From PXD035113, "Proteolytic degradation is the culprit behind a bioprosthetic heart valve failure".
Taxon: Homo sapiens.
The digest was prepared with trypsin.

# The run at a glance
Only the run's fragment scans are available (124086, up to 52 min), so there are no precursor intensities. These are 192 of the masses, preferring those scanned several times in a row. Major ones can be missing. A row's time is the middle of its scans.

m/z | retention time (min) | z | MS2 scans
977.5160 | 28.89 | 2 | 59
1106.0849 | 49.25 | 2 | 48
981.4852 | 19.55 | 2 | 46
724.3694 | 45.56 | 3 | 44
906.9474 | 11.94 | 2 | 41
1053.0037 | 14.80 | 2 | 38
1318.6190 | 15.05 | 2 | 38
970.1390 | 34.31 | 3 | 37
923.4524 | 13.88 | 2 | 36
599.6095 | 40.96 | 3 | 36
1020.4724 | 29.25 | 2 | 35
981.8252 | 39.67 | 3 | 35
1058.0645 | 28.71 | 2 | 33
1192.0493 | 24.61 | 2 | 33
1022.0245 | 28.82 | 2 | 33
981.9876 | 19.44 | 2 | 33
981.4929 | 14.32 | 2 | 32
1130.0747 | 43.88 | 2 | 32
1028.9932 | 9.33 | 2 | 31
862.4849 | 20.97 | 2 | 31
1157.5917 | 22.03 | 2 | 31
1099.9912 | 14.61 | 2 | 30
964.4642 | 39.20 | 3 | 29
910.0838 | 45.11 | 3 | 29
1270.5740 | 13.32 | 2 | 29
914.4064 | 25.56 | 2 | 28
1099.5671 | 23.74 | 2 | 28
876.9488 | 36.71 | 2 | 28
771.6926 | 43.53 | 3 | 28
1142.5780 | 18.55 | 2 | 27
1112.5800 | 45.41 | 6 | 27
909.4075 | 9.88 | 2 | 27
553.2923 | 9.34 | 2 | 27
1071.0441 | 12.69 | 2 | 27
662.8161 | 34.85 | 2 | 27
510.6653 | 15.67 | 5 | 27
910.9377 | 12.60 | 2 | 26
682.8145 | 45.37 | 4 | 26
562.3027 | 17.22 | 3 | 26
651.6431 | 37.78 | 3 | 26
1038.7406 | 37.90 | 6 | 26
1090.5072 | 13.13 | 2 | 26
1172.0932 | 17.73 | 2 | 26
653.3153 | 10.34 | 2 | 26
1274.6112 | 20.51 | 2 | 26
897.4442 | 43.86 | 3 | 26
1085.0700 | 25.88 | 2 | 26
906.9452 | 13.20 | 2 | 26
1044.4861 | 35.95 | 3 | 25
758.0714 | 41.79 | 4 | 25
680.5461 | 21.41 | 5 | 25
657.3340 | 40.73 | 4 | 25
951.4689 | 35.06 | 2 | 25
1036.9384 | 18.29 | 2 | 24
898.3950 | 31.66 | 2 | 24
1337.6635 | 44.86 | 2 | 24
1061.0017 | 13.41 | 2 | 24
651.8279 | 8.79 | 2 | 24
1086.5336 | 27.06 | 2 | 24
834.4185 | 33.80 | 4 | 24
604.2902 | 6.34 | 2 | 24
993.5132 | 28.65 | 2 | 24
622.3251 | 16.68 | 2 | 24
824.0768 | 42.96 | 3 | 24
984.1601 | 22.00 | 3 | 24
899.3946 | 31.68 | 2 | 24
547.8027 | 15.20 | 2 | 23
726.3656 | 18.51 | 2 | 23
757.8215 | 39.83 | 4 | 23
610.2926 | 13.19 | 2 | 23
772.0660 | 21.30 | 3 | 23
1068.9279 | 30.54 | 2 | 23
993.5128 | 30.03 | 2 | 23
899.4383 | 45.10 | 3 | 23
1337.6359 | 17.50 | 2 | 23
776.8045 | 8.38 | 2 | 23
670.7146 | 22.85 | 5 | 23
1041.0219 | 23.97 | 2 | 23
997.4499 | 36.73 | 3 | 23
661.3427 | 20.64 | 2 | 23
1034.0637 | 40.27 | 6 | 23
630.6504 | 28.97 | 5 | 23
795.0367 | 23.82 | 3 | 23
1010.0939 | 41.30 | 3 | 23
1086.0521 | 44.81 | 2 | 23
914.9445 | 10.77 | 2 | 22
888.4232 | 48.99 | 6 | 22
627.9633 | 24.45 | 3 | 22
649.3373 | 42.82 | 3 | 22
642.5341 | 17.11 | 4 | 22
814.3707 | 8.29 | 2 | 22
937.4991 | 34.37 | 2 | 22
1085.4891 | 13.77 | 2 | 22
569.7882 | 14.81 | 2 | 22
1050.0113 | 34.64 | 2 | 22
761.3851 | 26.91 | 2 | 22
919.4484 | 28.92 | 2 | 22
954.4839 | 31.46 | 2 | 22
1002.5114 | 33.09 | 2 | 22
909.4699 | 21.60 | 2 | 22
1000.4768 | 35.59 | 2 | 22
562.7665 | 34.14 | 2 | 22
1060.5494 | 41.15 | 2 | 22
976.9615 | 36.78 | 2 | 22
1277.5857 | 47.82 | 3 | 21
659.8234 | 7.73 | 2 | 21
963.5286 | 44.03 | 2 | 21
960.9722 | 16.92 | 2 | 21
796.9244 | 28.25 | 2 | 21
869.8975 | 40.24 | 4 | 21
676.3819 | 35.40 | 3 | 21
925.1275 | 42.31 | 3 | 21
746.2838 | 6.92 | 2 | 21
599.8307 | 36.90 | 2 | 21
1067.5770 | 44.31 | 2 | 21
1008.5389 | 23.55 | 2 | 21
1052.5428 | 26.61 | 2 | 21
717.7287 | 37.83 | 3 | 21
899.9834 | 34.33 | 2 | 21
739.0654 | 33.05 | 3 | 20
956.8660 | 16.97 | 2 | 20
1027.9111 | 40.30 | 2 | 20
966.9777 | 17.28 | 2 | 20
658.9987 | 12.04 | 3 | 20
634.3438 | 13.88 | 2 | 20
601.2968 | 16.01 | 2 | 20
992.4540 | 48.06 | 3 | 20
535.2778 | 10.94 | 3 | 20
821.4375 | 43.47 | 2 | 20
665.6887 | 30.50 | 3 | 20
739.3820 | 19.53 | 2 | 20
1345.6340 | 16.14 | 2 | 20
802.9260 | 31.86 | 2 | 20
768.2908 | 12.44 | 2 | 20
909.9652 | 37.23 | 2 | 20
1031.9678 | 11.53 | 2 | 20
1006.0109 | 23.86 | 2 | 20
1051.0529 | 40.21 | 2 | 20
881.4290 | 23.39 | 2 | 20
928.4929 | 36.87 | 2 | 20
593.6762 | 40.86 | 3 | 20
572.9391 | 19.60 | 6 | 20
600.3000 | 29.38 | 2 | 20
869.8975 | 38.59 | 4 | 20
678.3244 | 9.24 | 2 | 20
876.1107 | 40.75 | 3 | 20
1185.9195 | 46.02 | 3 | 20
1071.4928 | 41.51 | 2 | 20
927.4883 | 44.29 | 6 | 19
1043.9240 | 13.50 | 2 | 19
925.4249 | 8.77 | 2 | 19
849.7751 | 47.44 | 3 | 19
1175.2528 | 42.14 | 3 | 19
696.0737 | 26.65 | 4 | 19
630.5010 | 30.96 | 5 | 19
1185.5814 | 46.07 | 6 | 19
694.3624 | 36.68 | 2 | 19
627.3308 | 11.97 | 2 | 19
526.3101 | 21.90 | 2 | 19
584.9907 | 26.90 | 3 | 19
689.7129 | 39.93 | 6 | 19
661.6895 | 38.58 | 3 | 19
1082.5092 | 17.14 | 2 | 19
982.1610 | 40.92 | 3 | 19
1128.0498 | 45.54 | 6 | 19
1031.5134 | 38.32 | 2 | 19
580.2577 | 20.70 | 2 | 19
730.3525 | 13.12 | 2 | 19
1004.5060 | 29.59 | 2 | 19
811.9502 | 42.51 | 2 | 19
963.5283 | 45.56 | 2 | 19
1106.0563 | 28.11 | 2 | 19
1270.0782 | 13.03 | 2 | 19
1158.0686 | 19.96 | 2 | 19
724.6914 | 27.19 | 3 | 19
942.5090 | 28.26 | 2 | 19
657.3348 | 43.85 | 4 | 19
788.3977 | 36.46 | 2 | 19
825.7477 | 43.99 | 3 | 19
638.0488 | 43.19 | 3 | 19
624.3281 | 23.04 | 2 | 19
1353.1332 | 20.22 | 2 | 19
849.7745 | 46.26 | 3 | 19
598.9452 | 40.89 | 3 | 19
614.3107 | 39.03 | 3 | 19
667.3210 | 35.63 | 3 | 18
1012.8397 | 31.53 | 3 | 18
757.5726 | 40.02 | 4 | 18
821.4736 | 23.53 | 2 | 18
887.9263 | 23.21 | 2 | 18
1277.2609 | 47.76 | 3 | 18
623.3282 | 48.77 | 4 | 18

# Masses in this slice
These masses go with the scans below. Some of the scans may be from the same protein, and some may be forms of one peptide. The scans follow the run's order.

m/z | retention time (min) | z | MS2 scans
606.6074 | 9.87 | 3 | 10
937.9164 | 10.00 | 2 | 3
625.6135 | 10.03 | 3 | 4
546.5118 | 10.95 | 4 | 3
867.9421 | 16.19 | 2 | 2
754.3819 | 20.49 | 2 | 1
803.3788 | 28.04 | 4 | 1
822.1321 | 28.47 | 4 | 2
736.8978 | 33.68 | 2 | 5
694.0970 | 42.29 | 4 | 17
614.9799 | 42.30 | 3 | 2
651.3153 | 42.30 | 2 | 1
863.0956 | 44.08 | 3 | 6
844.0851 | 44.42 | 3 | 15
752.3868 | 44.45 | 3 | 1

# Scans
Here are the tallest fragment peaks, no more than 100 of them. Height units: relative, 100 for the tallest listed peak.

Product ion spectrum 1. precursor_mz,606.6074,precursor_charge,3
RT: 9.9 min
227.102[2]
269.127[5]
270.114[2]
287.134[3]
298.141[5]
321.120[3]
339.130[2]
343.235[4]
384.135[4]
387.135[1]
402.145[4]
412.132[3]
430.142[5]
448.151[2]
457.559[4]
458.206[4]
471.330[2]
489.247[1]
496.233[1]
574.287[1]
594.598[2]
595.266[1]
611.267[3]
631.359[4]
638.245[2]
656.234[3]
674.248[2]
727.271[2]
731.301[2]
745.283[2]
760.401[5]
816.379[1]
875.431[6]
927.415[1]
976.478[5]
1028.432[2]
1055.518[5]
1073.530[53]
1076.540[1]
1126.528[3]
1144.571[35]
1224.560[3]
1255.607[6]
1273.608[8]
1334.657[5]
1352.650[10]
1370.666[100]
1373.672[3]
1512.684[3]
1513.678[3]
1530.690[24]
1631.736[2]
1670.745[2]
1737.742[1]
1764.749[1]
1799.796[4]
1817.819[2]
Annotated peaks:
343.24  y3
471.33  y4
631.36  y5
760.40  y6
875.43  y7
976.48  y8
1073.53  y9
1144.57  y10
1273.61  y11
1370.67  y12
1530.69  y13
1631.74  y14
816.38  y14 2+
448.15  b4
674.25  b6
745.28  b7
1055.52  y9-H2O
1255.61  y11-H2O
1352.65  y12-H2O
1512.68  y13-H2O
1513.68  y13-NH3
1670.75  y15-H2O
430.14  b4-H2O
656.23  b6-H2O
727.27  b7-H2O
1817.82  precursor
227.10  int PE
298.14  int PEA
387.14  int C[+57.0215]PE
611.27  int PEAPTD
731.30  int PTDEC[+57.0215]K
Interpretation: EGTC[+57.0215]PEAPTDEC[+57.0215]KPVK (0.99)

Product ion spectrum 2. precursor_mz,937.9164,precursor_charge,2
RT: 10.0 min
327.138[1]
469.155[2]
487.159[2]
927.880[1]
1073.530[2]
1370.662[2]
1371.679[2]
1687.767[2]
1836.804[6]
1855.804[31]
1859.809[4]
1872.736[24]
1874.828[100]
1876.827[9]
Annotated peaks:
1073.53  y9
1370.66  y12
487.16  b4-H2O
1874.83  precursor
Interpretation: [+57.0215]-EGTC[+57.0215]PEAPTDEC[+57.0215]KPVK (0.30) / E[+57.0215]GTC[+57.0215]PEAPTDEC[+57.0215]KPVK (0.10)
The doubt is over which residue is modified.

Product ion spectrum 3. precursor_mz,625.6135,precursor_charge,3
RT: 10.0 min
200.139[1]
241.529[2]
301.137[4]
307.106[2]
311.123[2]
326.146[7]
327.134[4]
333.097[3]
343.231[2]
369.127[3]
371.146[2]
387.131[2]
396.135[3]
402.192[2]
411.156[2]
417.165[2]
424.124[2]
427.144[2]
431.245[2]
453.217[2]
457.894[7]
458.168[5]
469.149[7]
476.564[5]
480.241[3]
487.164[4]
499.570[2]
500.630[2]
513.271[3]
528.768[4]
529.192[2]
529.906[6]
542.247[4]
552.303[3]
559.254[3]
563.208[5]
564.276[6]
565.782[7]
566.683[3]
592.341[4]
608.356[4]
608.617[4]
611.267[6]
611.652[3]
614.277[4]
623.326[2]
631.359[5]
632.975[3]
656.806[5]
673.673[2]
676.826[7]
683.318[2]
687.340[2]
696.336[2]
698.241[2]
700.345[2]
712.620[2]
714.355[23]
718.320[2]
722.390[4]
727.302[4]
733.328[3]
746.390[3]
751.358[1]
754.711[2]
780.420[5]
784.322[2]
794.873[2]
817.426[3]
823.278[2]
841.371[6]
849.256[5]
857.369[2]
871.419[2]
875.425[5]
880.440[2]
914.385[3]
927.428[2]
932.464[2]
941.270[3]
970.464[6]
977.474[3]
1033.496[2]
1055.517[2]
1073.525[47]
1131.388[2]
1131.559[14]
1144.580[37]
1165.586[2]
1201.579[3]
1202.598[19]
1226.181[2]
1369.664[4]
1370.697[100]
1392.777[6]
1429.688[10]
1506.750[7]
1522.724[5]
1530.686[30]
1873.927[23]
Annotated peaks:
343.23  y3
631.36  y5
875.43  y7
1073.53  y9
1530.69  y13
1055.52  y9-H2O
564.28  y10-NH3 2+
676.83  y12-H2O 2+
487.16  b4-H2O
387.13  int C[+57.0215]PE
458.17  int C[+57.0215]PEA
611.27  int PEAPTD
Interpretation: [+57.0215]-EGTC[+57.0215]PEAPTDEC[+57.0215]KPVK (0.25) / EGTC[+57.0215]PEAPTDE[+57.0215]C[+57.0215]KPVK (0.05)
The doubt is over which residue is modified.

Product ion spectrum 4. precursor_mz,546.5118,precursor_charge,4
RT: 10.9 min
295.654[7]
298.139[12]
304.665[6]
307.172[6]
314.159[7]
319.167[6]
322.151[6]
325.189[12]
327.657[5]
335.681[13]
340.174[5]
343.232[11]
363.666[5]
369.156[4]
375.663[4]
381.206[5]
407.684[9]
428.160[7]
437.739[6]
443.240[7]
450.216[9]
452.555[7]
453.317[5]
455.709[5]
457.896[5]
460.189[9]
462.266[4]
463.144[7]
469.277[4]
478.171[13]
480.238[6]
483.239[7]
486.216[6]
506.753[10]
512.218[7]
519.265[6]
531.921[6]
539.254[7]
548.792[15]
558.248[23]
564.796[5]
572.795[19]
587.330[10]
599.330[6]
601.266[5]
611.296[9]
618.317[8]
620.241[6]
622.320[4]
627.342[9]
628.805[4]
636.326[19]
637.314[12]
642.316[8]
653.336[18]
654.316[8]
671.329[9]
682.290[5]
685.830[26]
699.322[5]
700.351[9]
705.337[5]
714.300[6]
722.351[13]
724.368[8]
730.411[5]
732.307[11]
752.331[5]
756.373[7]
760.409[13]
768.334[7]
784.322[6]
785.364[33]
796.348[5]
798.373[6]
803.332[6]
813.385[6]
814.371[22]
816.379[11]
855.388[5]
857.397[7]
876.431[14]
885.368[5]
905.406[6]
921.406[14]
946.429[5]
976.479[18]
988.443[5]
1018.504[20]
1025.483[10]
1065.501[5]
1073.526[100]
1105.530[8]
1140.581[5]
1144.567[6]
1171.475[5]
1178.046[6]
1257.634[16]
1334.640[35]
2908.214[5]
Against scan 1, the neutral mass is about 365.22 Da heavier. Shared peaks include scan 1's y3, y6, y8, y9, y10 and y14 2+.
Annotated peaks:
343.23  y3
760.41  y6
976.48  y8
1073.53  y9
1144.57  y10
572.80  y10 2+
637.31  y11 2+
685.83  y12 2+
816.38  y14 2+
653.34  b6
455.71  b8 2+
453.32  y4-H2O
480.24  y8-NH3 2+
628.81  y11-NH3 2+
796.35  b7-NH3
768.33  b14-NH3 2+
298.14  int PEA
Interpretation: NLRE[-18.0106]GTC[+57.0215]PEAPTDEC[+57.0215]KPVK (0.55) / NLREGT[-18.0106]C[+57.0215]PEAPTDEC[+57.0215]KPVK (0.30)
The doubt is over which residue is modified.

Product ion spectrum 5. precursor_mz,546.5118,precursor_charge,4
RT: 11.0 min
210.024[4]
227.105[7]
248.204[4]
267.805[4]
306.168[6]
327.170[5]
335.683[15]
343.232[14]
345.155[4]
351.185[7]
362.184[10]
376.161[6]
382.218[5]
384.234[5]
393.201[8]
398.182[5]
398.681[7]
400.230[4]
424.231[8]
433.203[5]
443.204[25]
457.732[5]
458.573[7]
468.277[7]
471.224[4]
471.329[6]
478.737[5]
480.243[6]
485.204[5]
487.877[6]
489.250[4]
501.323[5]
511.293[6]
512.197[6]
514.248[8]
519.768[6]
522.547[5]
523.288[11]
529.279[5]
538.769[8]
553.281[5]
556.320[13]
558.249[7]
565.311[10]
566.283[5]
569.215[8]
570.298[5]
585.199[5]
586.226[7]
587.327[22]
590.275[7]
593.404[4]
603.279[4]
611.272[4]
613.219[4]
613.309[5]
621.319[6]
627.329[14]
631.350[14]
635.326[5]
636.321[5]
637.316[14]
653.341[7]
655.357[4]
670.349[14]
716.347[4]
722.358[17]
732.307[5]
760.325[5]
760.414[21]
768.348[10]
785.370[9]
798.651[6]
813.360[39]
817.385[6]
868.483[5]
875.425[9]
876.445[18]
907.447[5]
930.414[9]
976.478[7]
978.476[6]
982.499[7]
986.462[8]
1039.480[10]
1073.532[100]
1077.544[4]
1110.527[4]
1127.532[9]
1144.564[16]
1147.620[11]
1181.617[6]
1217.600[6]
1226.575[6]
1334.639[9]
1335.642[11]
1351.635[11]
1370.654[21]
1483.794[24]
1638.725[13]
Relative to scan 1, the neutral mass is about 365.22 Da heavier. Shared peaks include scan 1's y4, y5, y6, y7, y8, y9, y10 and y12. Shifted by that mass: scan 1's b4 to 813.36 (b7 here), b6 to 1039.48 (b9 here).
Annotated peaks:
343.23  y3
471.33  y4
631.35  y5
760.41  y6
875.43  y7
976.48  y8
1073.53  y9
1144.56  y10
637.32  y11 2+
1370.65  y12
384.23  b3
570.30  b5
653.34  b6
327.17  b6 2+
813.36  b7
1039.48  b9
1127.53  y10-NH3
553.28  b5-NH3
635.33  b6-H2O
636.32  b6-NH3
398.18  b7-H2O 2+
398.68  b7-NH3 2+
785.37  a7
Interpretation: NLREGT[-18.0106]C[+57.0215]PEAPTDEC[+57.0215]KPVK (0.85)

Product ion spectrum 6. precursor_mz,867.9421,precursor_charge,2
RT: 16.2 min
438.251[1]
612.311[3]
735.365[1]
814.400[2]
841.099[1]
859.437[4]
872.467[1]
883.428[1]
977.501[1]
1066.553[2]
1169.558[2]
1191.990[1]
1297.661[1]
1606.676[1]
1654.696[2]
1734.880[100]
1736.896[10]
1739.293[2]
Annotated peaks:
438.25  y4
612.31  y6
872.47  y8
735.37  b6
1297.66  b11
859.44  precursor-NH3 2+
1734.88  precursor
Interpretation: DKSKEFQLFSSPHGK (0.90)

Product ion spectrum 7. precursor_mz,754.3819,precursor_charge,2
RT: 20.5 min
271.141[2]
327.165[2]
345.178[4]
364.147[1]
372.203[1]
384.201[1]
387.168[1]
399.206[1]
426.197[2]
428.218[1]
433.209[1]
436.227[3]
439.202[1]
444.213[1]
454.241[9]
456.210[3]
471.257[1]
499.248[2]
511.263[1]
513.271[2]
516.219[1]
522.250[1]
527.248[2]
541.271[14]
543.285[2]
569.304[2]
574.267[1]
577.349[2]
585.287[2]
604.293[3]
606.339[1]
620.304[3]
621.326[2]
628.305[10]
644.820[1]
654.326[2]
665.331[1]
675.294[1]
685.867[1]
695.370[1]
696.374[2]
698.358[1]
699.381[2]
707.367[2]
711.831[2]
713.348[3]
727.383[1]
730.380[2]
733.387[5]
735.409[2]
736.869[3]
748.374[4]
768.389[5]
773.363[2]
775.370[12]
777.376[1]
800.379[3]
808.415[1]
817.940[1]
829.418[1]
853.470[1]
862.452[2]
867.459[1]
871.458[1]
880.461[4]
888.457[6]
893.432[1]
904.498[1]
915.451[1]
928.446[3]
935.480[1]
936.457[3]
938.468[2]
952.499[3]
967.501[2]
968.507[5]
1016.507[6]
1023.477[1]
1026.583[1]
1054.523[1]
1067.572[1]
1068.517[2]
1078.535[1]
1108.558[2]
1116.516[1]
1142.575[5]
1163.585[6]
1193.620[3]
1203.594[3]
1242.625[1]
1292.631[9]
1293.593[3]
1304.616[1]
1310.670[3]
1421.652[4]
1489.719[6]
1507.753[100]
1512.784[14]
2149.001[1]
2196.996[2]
Annotated peaks:
454.24  y4
541.27  y5
628.31  y6
775.37  y7
888.46  y8
1016.51  y9
1163.59  y10
1292.63  y11
345.18  b3
620.30  b5
733.39  b6
880.46  b7
967.50  b8
1054.52  b9
1304.62  b11
436.23  y8-NH3 2+
327.17  b3-H2O
862.45  b7-H2O
1507.75  precursor
Interpretation: SKEFQLFSSP[+15.9949]HGK (0.45) / SKEFQLFSSPH[+15.9949]GK (0.05)
The doubt is over which residue is modified.

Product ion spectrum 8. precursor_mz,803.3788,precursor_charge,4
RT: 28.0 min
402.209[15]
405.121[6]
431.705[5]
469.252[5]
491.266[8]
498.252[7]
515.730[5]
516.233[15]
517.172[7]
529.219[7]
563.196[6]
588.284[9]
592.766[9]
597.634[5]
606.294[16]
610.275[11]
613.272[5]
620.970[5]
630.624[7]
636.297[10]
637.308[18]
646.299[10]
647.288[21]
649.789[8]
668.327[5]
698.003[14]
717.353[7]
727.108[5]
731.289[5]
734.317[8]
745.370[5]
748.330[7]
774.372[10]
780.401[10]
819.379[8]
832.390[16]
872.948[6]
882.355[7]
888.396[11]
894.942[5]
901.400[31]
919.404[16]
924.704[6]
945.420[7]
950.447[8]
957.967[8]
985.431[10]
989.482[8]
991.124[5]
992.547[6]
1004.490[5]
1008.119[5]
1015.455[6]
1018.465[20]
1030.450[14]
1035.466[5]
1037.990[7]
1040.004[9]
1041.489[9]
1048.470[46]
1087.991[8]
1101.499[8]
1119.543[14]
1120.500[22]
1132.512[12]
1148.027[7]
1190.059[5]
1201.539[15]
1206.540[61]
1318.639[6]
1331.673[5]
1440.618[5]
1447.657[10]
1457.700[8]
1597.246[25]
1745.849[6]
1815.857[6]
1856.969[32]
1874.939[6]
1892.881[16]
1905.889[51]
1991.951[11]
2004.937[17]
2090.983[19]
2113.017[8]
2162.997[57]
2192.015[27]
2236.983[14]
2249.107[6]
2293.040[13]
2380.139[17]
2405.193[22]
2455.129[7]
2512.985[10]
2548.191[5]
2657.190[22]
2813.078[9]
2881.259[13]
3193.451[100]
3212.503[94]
Annotated peaks:
491.27  y4
606.29  y5
1048.47  y9
1206.54  y11
1892.88  y17
1991.95  y18
1040.00  y19 2+
1190.06  y22 2+
402.21  b3
646.30  b5
919.40  b7
1018.47  b8
1132.51  b9
610.28  b10 2+
1745.85  b15
1905.89  b16
2004.94  b17
698.00  b18 3+
2163.00  b19
1440.62  b25 2+
588.28  y5-H2O
1030.45  y9-H2O
515.73  y9-H2O 2+
1101.50  y10-H2O
1087.99  y20-H2O 2+
2548.19  y23-NH3
901.40  b7-H2O
1201.54  b10-H2O
1037.99  b18-NH3 2+
Interpretation: LKC[+57.0215]DEWSVNSVGKIEC[+57.0215]VSAE[-18.0106]TTEDC[+57.0215]IAK (0.30) / LKC[+57.0215]DEWSVNSVGKIEC[+57.0215]VSAET[-18.0106]TEDC[+57.0215]IAK (0.20) / LKC[+57.0215]DEWSVNSVGKIEC[+57.0215]VSAETT[-18.0106]EDC[+57.0215]IAK (0.20) / LKC[+57.0215]DEWSVNSVGKIEC[+57.0215]VSAETTE[-18.0106]DC[+57.0215]IAK (0.15)
The doubt is over which residue is modified.

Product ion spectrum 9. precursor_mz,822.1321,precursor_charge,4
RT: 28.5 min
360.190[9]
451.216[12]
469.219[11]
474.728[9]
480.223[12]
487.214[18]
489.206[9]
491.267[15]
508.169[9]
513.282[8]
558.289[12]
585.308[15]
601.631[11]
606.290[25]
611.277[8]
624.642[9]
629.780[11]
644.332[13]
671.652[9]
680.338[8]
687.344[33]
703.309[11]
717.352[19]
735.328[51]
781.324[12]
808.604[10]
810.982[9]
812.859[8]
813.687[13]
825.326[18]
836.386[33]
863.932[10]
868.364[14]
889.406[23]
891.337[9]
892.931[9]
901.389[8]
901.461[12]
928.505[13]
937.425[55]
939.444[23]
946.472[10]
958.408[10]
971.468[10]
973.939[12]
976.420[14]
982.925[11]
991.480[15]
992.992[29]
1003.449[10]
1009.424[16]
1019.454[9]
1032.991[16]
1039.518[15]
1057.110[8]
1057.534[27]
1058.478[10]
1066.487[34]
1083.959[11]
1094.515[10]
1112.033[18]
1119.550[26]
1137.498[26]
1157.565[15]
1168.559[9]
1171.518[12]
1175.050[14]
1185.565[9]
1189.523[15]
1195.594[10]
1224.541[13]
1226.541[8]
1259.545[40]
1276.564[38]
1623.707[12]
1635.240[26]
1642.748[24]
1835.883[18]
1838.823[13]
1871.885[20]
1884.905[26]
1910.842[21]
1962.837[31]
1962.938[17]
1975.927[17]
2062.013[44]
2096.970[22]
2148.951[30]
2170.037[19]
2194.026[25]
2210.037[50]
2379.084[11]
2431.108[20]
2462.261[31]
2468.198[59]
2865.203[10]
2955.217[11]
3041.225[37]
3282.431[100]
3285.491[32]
Annotated peaks:
491.27  y4
606.29  y5
735.33  y6
836.39  y7
937.43  y8
469.22  y8 2+
1066.49  y9
1137.50  y10
1224.54  y11
2096.97  y19
703.31  b5
976.42  b7
1189.52  b9
1276.56  b10
601.63  b15 3+
1962.94  b16
2062.01  b17
1175.05  b20 2+
1835.88  y16-H2O
2194.03  y20-NH3
2379.08  y22-H2O
958.41  b7-H2O
1058.48  b8-NH3
1171.52  b9-H2O
1259.55  b10-NH3
629.78  b10-H2O 2+
892.93  b15-H2O 2+
3285.49  precursor
Interpretation: [+57.0215]-LKC[+57.0215]DEWSVNSVGKIEC[+57.0215]VSAETTEDC[+57.0215]IAK (0.30) / LK[+57.0215]C[+57.0215]DEWSVNSVGKIEC[+57.0215]VSAETTEDC[+57.0215]IAK (0.20) / LKC[+57.0215]DE[+57.0215]WSVNSVGKIEC[+57.0215]VSAETTEDC[+57.0215]IAK (0.15) / LKC[+57.0215]D[+57.0215]EWSVNSVGKIEC[+57.0215]VSAETTEDC[+57.0215]IAK (0.10)
The doubt is over which residue is modified.

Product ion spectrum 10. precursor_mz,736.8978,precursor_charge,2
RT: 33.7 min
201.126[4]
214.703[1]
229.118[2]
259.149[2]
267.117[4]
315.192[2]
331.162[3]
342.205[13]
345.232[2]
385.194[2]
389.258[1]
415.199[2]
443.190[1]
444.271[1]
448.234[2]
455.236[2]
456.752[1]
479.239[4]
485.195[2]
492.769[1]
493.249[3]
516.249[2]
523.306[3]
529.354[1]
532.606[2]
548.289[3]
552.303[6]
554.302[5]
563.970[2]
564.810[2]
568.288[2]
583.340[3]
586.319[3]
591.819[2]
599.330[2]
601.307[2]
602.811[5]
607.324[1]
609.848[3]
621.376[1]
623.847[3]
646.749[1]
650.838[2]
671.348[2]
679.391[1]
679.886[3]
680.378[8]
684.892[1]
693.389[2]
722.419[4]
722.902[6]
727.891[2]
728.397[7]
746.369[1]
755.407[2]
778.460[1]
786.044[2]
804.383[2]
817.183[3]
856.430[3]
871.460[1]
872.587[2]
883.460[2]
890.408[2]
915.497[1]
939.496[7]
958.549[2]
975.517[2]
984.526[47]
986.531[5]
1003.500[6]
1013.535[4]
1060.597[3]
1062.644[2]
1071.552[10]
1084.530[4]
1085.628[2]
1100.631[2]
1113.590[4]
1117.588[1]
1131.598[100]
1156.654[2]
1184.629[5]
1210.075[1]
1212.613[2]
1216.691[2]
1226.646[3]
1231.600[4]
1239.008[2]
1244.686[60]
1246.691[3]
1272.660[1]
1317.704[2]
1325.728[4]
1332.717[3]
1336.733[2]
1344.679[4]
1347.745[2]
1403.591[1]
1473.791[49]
Annotated peaks: none
Interpretation: none found

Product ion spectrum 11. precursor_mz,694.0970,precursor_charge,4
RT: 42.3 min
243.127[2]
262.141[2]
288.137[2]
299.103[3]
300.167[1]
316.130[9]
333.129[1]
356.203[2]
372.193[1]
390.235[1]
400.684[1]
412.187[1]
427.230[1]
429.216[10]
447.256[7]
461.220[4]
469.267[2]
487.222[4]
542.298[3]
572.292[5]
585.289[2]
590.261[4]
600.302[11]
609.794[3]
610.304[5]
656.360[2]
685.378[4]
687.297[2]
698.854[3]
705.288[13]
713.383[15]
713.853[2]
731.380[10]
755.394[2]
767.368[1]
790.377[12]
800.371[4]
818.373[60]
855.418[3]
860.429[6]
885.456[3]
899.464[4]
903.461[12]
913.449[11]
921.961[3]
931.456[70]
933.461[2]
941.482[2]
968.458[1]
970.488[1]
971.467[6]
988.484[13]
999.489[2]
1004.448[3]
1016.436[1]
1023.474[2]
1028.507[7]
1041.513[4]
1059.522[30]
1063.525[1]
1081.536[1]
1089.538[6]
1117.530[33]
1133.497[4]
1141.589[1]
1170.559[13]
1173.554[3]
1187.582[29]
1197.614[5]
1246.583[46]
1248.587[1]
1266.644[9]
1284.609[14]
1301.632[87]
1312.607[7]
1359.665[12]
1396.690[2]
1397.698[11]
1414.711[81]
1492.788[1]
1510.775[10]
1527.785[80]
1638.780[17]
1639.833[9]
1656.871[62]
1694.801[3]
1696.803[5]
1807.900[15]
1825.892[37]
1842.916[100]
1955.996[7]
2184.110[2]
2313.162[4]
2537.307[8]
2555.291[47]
Annotated peaks:
262.14  y2
390.24  y3
447.26  y4
731.38  y6
860.43  y7
988.48  y8
1059.52  y9
1187.58  y10
1301.63  y11
1414.71  y12
1527.79  y13
1842.92  y15
921.96  y15 2+
1956.00  y16
2184.11  y18
2313.16  y19
2555.29  y22
461.22  b5
590.26  b6
705.29  b7
818.37  b8
931.46  b9
1117.53  b10
1246.58  b11
1359.67  b12
971.47  y8-NH3
1041.51  y9-H2O
1170.56  y10-NH3
585.29  y10-H2O 2+
1284.61  y11-NH3
1396.69  y12-H2O
698.85  y12-H2O 2+
1510.78  y13-NH3
755.39  y13-H2O 2+
1825.89  y15-NH3
400.68  b8-H2O 2+
913.45  b9-H2O
790.38  a8
903.46  a9
1089.54  a10
288.14  int WE-CO
316.13  int WE
427.23  int LNQA
429.22  int IWE
542.30  int LIWE
Interpretation: SMGGKEDLIWELLNQAQEHFGKDK (0.99)

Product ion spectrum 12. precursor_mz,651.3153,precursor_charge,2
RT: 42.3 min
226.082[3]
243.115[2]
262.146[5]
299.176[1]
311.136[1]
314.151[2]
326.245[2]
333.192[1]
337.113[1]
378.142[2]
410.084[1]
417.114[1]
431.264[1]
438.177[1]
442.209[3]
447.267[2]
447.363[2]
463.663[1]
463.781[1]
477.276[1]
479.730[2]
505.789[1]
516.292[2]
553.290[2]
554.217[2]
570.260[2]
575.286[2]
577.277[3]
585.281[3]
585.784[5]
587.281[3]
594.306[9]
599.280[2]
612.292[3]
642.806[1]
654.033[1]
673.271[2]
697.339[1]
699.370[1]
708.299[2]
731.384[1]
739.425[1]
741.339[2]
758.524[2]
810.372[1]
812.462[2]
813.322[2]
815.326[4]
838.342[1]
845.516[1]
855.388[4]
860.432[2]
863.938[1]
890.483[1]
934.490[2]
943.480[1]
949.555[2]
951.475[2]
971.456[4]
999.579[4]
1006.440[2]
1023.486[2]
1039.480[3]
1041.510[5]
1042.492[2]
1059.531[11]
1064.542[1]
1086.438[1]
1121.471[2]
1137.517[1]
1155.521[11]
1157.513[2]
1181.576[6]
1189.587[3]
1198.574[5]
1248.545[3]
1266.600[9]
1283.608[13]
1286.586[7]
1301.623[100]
Relative to scan 11, the neutral mass is about 1471.74 Da lighter. The peaks in common include scan 11's y2, y4, y6, y7 and y9.
Annotated peaks:
262.15  y2
447.27  y4
731.38  y6
860.43  y7
1059.53  y9
594.31  y10 2+
243.12  b2
314.15  b3
442.21  b4
708.30  b6
855.39  b7
1155.52  b10
971.46  y8-NH3
1041.51  y9-H2O
1042.49  y9-NH3
585.28  y10-H2O 2+
585.78  y10-NH3 2+
226.08  b2-NH3
554.22  b5-NH3
838.34  b7-NH3
1023.49  b9-NH3
1137.52  b10-H2O
642.81  precursor-NH3 2+
Interpretation: NQAQEHFGKDK (0.99)

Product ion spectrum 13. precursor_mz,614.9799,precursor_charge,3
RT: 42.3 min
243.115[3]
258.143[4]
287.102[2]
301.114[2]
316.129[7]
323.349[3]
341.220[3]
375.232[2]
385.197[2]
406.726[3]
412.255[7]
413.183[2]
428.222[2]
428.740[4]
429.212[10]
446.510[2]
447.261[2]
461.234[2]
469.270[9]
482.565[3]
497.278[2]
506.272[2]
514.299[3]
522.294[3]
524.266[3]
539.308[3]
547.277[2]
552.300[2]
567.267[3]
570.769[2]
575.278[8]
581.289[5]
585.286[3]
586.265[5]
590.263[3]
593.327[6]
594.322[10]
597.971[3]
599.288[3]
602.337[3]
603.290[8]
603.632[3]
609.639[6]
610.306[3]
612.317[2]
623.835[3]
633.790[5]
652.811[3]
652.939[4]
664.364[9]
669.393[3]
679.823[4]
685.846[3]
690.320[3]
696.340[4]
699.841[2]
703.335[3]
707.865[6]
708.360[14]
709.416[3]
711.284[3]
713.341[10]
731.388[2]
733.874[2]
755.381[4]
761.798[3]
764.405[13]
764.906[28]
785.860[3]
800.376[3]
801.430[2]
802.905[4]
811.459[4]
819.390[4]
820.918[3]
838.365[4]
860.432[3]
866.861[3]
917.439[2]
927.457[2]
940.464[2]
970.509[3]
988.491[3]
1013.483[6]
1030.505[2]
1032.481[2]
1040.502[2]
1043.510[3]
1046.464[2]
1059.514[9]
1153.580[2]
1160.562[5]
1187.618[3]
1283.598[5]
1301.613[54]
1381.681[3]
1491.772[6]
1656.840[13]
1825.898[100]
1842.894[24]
Compared with scan 12, the neutral mass is about 541.30 Da heavier. Shared peaks include scan 12's y4, y6, y7 and y9.
Annotated peaks:
447.26  y4
594.32  y5
731.39  y6
860.43  y7
988.49  y8
1059.51  y9
1301.61  y11
707.87  y12 2+
764.41  y13 2+
1656.84  y14
316.13  b2
429.21  b3
585.29  y10-H2O 2+
1283.60  y11-H2O
755.38  y13-H2O 2+
690.32  b11-NH3 2+
341.22  int LLN
Interpretation: WELLNQAQEHFGKDK (0.99)

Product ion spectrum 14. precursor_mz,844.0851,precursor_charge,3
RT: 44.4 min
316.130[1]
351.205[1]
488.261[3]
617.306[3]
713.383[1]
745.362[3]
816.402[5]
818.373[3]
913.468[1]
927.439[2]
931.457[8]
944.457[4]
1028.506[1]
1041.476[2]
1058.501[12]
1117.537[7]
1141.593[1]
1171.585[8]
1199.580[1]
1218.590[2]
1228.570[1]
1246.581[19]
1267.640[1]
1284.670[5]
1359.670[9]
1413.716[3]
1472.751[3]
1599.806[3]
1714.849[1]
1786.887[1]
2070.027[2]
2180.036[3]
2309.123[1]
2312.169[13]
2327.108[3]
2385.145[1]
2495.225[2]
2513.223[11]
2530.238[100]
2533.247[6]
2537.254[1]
Compared with scan 11, this peptide measures about 243.13 Da lighter. The peaks in common include that scan's b8, b9, b10, b11 and b12. Shifted by that mass: that scan's y6 to 488.26 (y4 here), y7 to 617.31 (y5 here), y8 to 745.36 (y6 here), y9 to 816.40 (y7 here), y10 to 944.46 (y8 here).
Annotated peaks:
351.21  y3
488.26  y4
617.31  y5
745.36  y6
816.40  y7
944.46  y8
1058.50  y9
1171.59  y10
1284.67  y11
1413.72  y12
1599.81  y13
2070.03  y17
2312.17  y20
818.37  b8
931.46  b9
1117.54  b10
1246.58  b11
1359.67  b12
1472.75  b13
1714.85  b15
2180.04  b19
2327.11  b20
927.44  y8-NH3
1041.48  y9-NH3
1267.64  y11-NH3
1228.57  b11-H2O
2309.12  b20-H2O
1218.59  a11
2530.24  precursor
316.13  int WE
Interpretation: SMGGKEDLIWELLNQAQEHFGK (0.99)

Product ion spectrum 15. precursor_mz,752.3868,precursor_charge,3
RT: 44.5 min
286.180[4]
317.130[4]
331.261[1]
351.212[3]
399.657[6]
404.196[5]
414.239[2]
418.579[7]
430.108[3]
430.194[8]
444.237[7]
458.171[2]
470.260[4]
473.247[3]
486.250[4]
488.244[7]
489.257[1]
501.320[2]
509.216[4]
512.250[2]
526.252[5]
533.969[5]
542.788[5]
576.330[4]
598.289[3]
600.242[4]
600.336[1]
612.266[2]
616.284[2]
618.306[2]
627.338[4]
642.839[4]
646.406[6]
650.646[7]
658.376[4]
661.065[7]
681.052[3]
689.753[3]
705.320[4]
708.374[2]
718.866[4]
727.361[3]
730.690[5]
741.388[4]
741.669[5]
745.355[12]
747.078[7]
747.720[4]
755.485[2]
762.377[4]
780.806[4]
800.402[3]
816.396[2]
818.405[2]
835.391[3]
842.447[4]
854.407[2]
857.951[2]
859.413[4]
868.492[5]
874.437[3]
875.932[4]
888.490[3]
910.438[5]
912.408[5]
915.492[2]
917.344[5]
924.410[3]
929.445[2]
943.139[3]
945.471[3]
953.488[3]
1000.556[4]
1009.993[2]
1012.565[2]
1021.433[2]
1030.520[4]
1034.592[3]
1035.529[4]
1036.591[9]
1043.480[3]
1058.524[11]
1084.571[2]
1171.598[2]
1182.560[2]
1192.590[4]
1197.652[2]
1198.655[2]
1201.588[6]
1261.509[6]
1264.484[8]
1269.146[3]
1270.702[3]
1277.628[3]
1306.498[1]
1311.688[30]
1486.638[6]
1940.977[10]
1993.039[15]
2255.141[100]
Compared with scan 14, the neutral mass is about 275.09 Da lighter. The peaks in common include that scan's y6, y7 and y10. Shifted by that mass: that scan's b10 to 842.45 (b7 here), b12 to 1084.57 (b9 here), b13 to 1197.65 (b10 here).
Annotated peaks:
745.36  y6
816.40  y7
1171.60  y10
642.84  y11 2+
800.40  y13 2+
1940.98  y16
1035.53  y17 2+
430.19  b4
842.45  b7
486.25  b8 2+
1084.57  b9
542.79  b9 2+
1197.65  b10
1311.69  b11
727.36  y6-H2O
526.25  b5-NH3
953.49  b8-H2O
875.93  b15-NH3 2+
2255.14  precursor
470.26  int ELLN
1198.66  b10 isotope
Interpretation: GKEDLIWELLNQAQEHFGK (0.99)

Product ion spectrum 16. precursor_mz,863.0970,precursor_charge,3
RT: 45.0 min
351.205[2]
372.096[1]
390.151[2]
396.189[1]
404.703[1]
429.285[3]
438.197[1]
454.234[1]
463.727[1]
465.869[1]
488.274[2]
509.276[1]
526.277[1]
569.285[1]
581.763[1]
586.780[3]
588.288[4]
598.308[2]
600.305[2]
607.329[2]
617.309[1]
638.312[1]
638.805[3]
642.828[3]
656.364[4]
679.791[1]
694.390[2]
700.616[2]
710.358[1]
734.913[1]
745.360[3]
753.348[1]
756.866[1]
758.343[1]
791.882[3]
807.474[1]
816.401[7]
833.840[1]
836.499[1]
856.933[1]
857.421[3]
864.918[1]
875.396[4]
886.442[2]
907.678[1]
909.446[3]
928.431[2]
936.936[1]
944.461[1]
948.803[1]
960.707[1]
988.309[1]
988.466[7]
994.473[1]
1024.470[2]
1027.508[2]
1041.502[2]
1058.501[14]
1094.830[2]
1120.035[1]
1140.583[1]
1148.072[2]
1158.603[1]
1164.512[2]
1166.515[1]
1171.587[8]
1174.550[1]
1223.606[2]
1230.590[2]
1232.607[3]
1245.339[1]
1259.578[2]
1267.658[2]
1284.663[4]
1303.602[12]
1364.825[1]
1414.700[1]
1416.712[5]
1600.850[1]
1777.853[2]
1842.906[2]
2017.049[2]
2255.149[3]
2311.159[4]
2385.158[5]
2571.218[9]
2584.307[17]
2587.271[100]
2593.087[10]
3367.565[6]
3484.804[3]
Annotated peaks:
351.21  y3
617.31  y5
745.36  y6
816.40  y7
944.46  y8
1058.50  y9
1171.59  y10
1284.66  y11
642.83  y11 2+
856.93  y14 2+
2255.15  y19
390.15  b4
875.40  b8
438.20  b8 2+
988.47  b9
1174.55  b10
1303.60  b11
886.44  b15 2+
1842.91  b16
463.73  y8-H2O 2+
1267.66  y11-NH3
791.88  y13-NH3 2+
1148.07  y20-NH3 2+
756.87  b13-NH3 2+
1041.50  b18-H2O 2+
857.42  precursor-NH3 3+
2587.27  precursor
Interpretation: [+57.0215]-SMGGKEDLIWELLNQAQEHFGK (0.45) / SM[+57.0215]GGKEDLIWELLNQAQEHFGK (0.10) / SMGGK[+57.0215]EDLIWELLNQAQEHFGK (0.05) / SMGGKE[+57.0215]DLIWELLNQAQEHFGK (0.05)
The doubt is over which residue is modified.

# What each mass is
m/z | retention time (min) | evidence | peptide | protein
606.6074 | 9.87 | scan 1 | EGTC[+57.0215]PEAPTDEC[+57.0215]KPVK | TF
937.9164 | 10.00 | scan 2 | [+57.0215]-EGTC[+57.0215]PEAPTDEC[+57.0215]KPVK (only a guess) | TF, if the peptide is right
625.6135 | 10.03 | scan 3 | [+57.0215]-EGTC[+57.0215]PEAPTDEC[+57.0215]KPVK (only a guess) | TF, if the peptide is right
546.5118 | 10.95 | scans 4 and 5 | NLREGT[-18.0106]C[+57.0215]PEAPTDEC[+57.0215]KPVK | TF
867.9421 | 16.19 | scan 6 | DKSKEFQLFSSPHGK | TF
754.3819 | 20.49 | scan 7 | SKEFQLFSSP[+15.9949]HGK (only a guess) | TF, if the peptide is right
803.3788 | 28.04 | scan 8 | LKC[+57.0215]DEWSVNSVGKIEC[+57.0215]VSAE[-18.0106]TTEDC[+57.0215]IAK (site uncertain) | TF
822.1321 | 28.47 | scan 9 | [+57.0215]-LKC[+57.0215]DEWSVNSVGKIEC[+57.0215]VSAETTEDC[+57.0215]IAK (only a guess) | TF, if the peptide is right
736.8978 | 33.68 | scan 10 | no label | -
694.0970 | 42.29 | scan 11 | SMGGKEDLIWELLNQAQEHFGKDK | TF
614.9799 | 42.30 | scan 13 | WELLNQAQEHFGKDK | TF
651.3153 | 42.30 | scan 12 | NQAQEHFGKDK | TF
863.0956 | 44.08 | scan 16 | [+57.0215]-SMGGKEDLIWELLNQAQEHFGK (only a guess) | TF, if the peptide is right
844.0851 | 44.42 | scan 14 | SMGGKEDLIWELLNQAQEHFGK | TF
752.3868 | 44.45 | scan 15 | GKEDLIWELLNQAQEHFGK | TF

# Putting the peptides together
- Scans 1, 4, 5, 6, 8, 11, 12, 13, 14 and 15: 9 peptides of Serotransferrin (TF, P02787). These scans cover residues 274-310, 344-362 and 372-399 of its 698 residues. Scans 2, 3, 7, 9 and 16 may belong here too.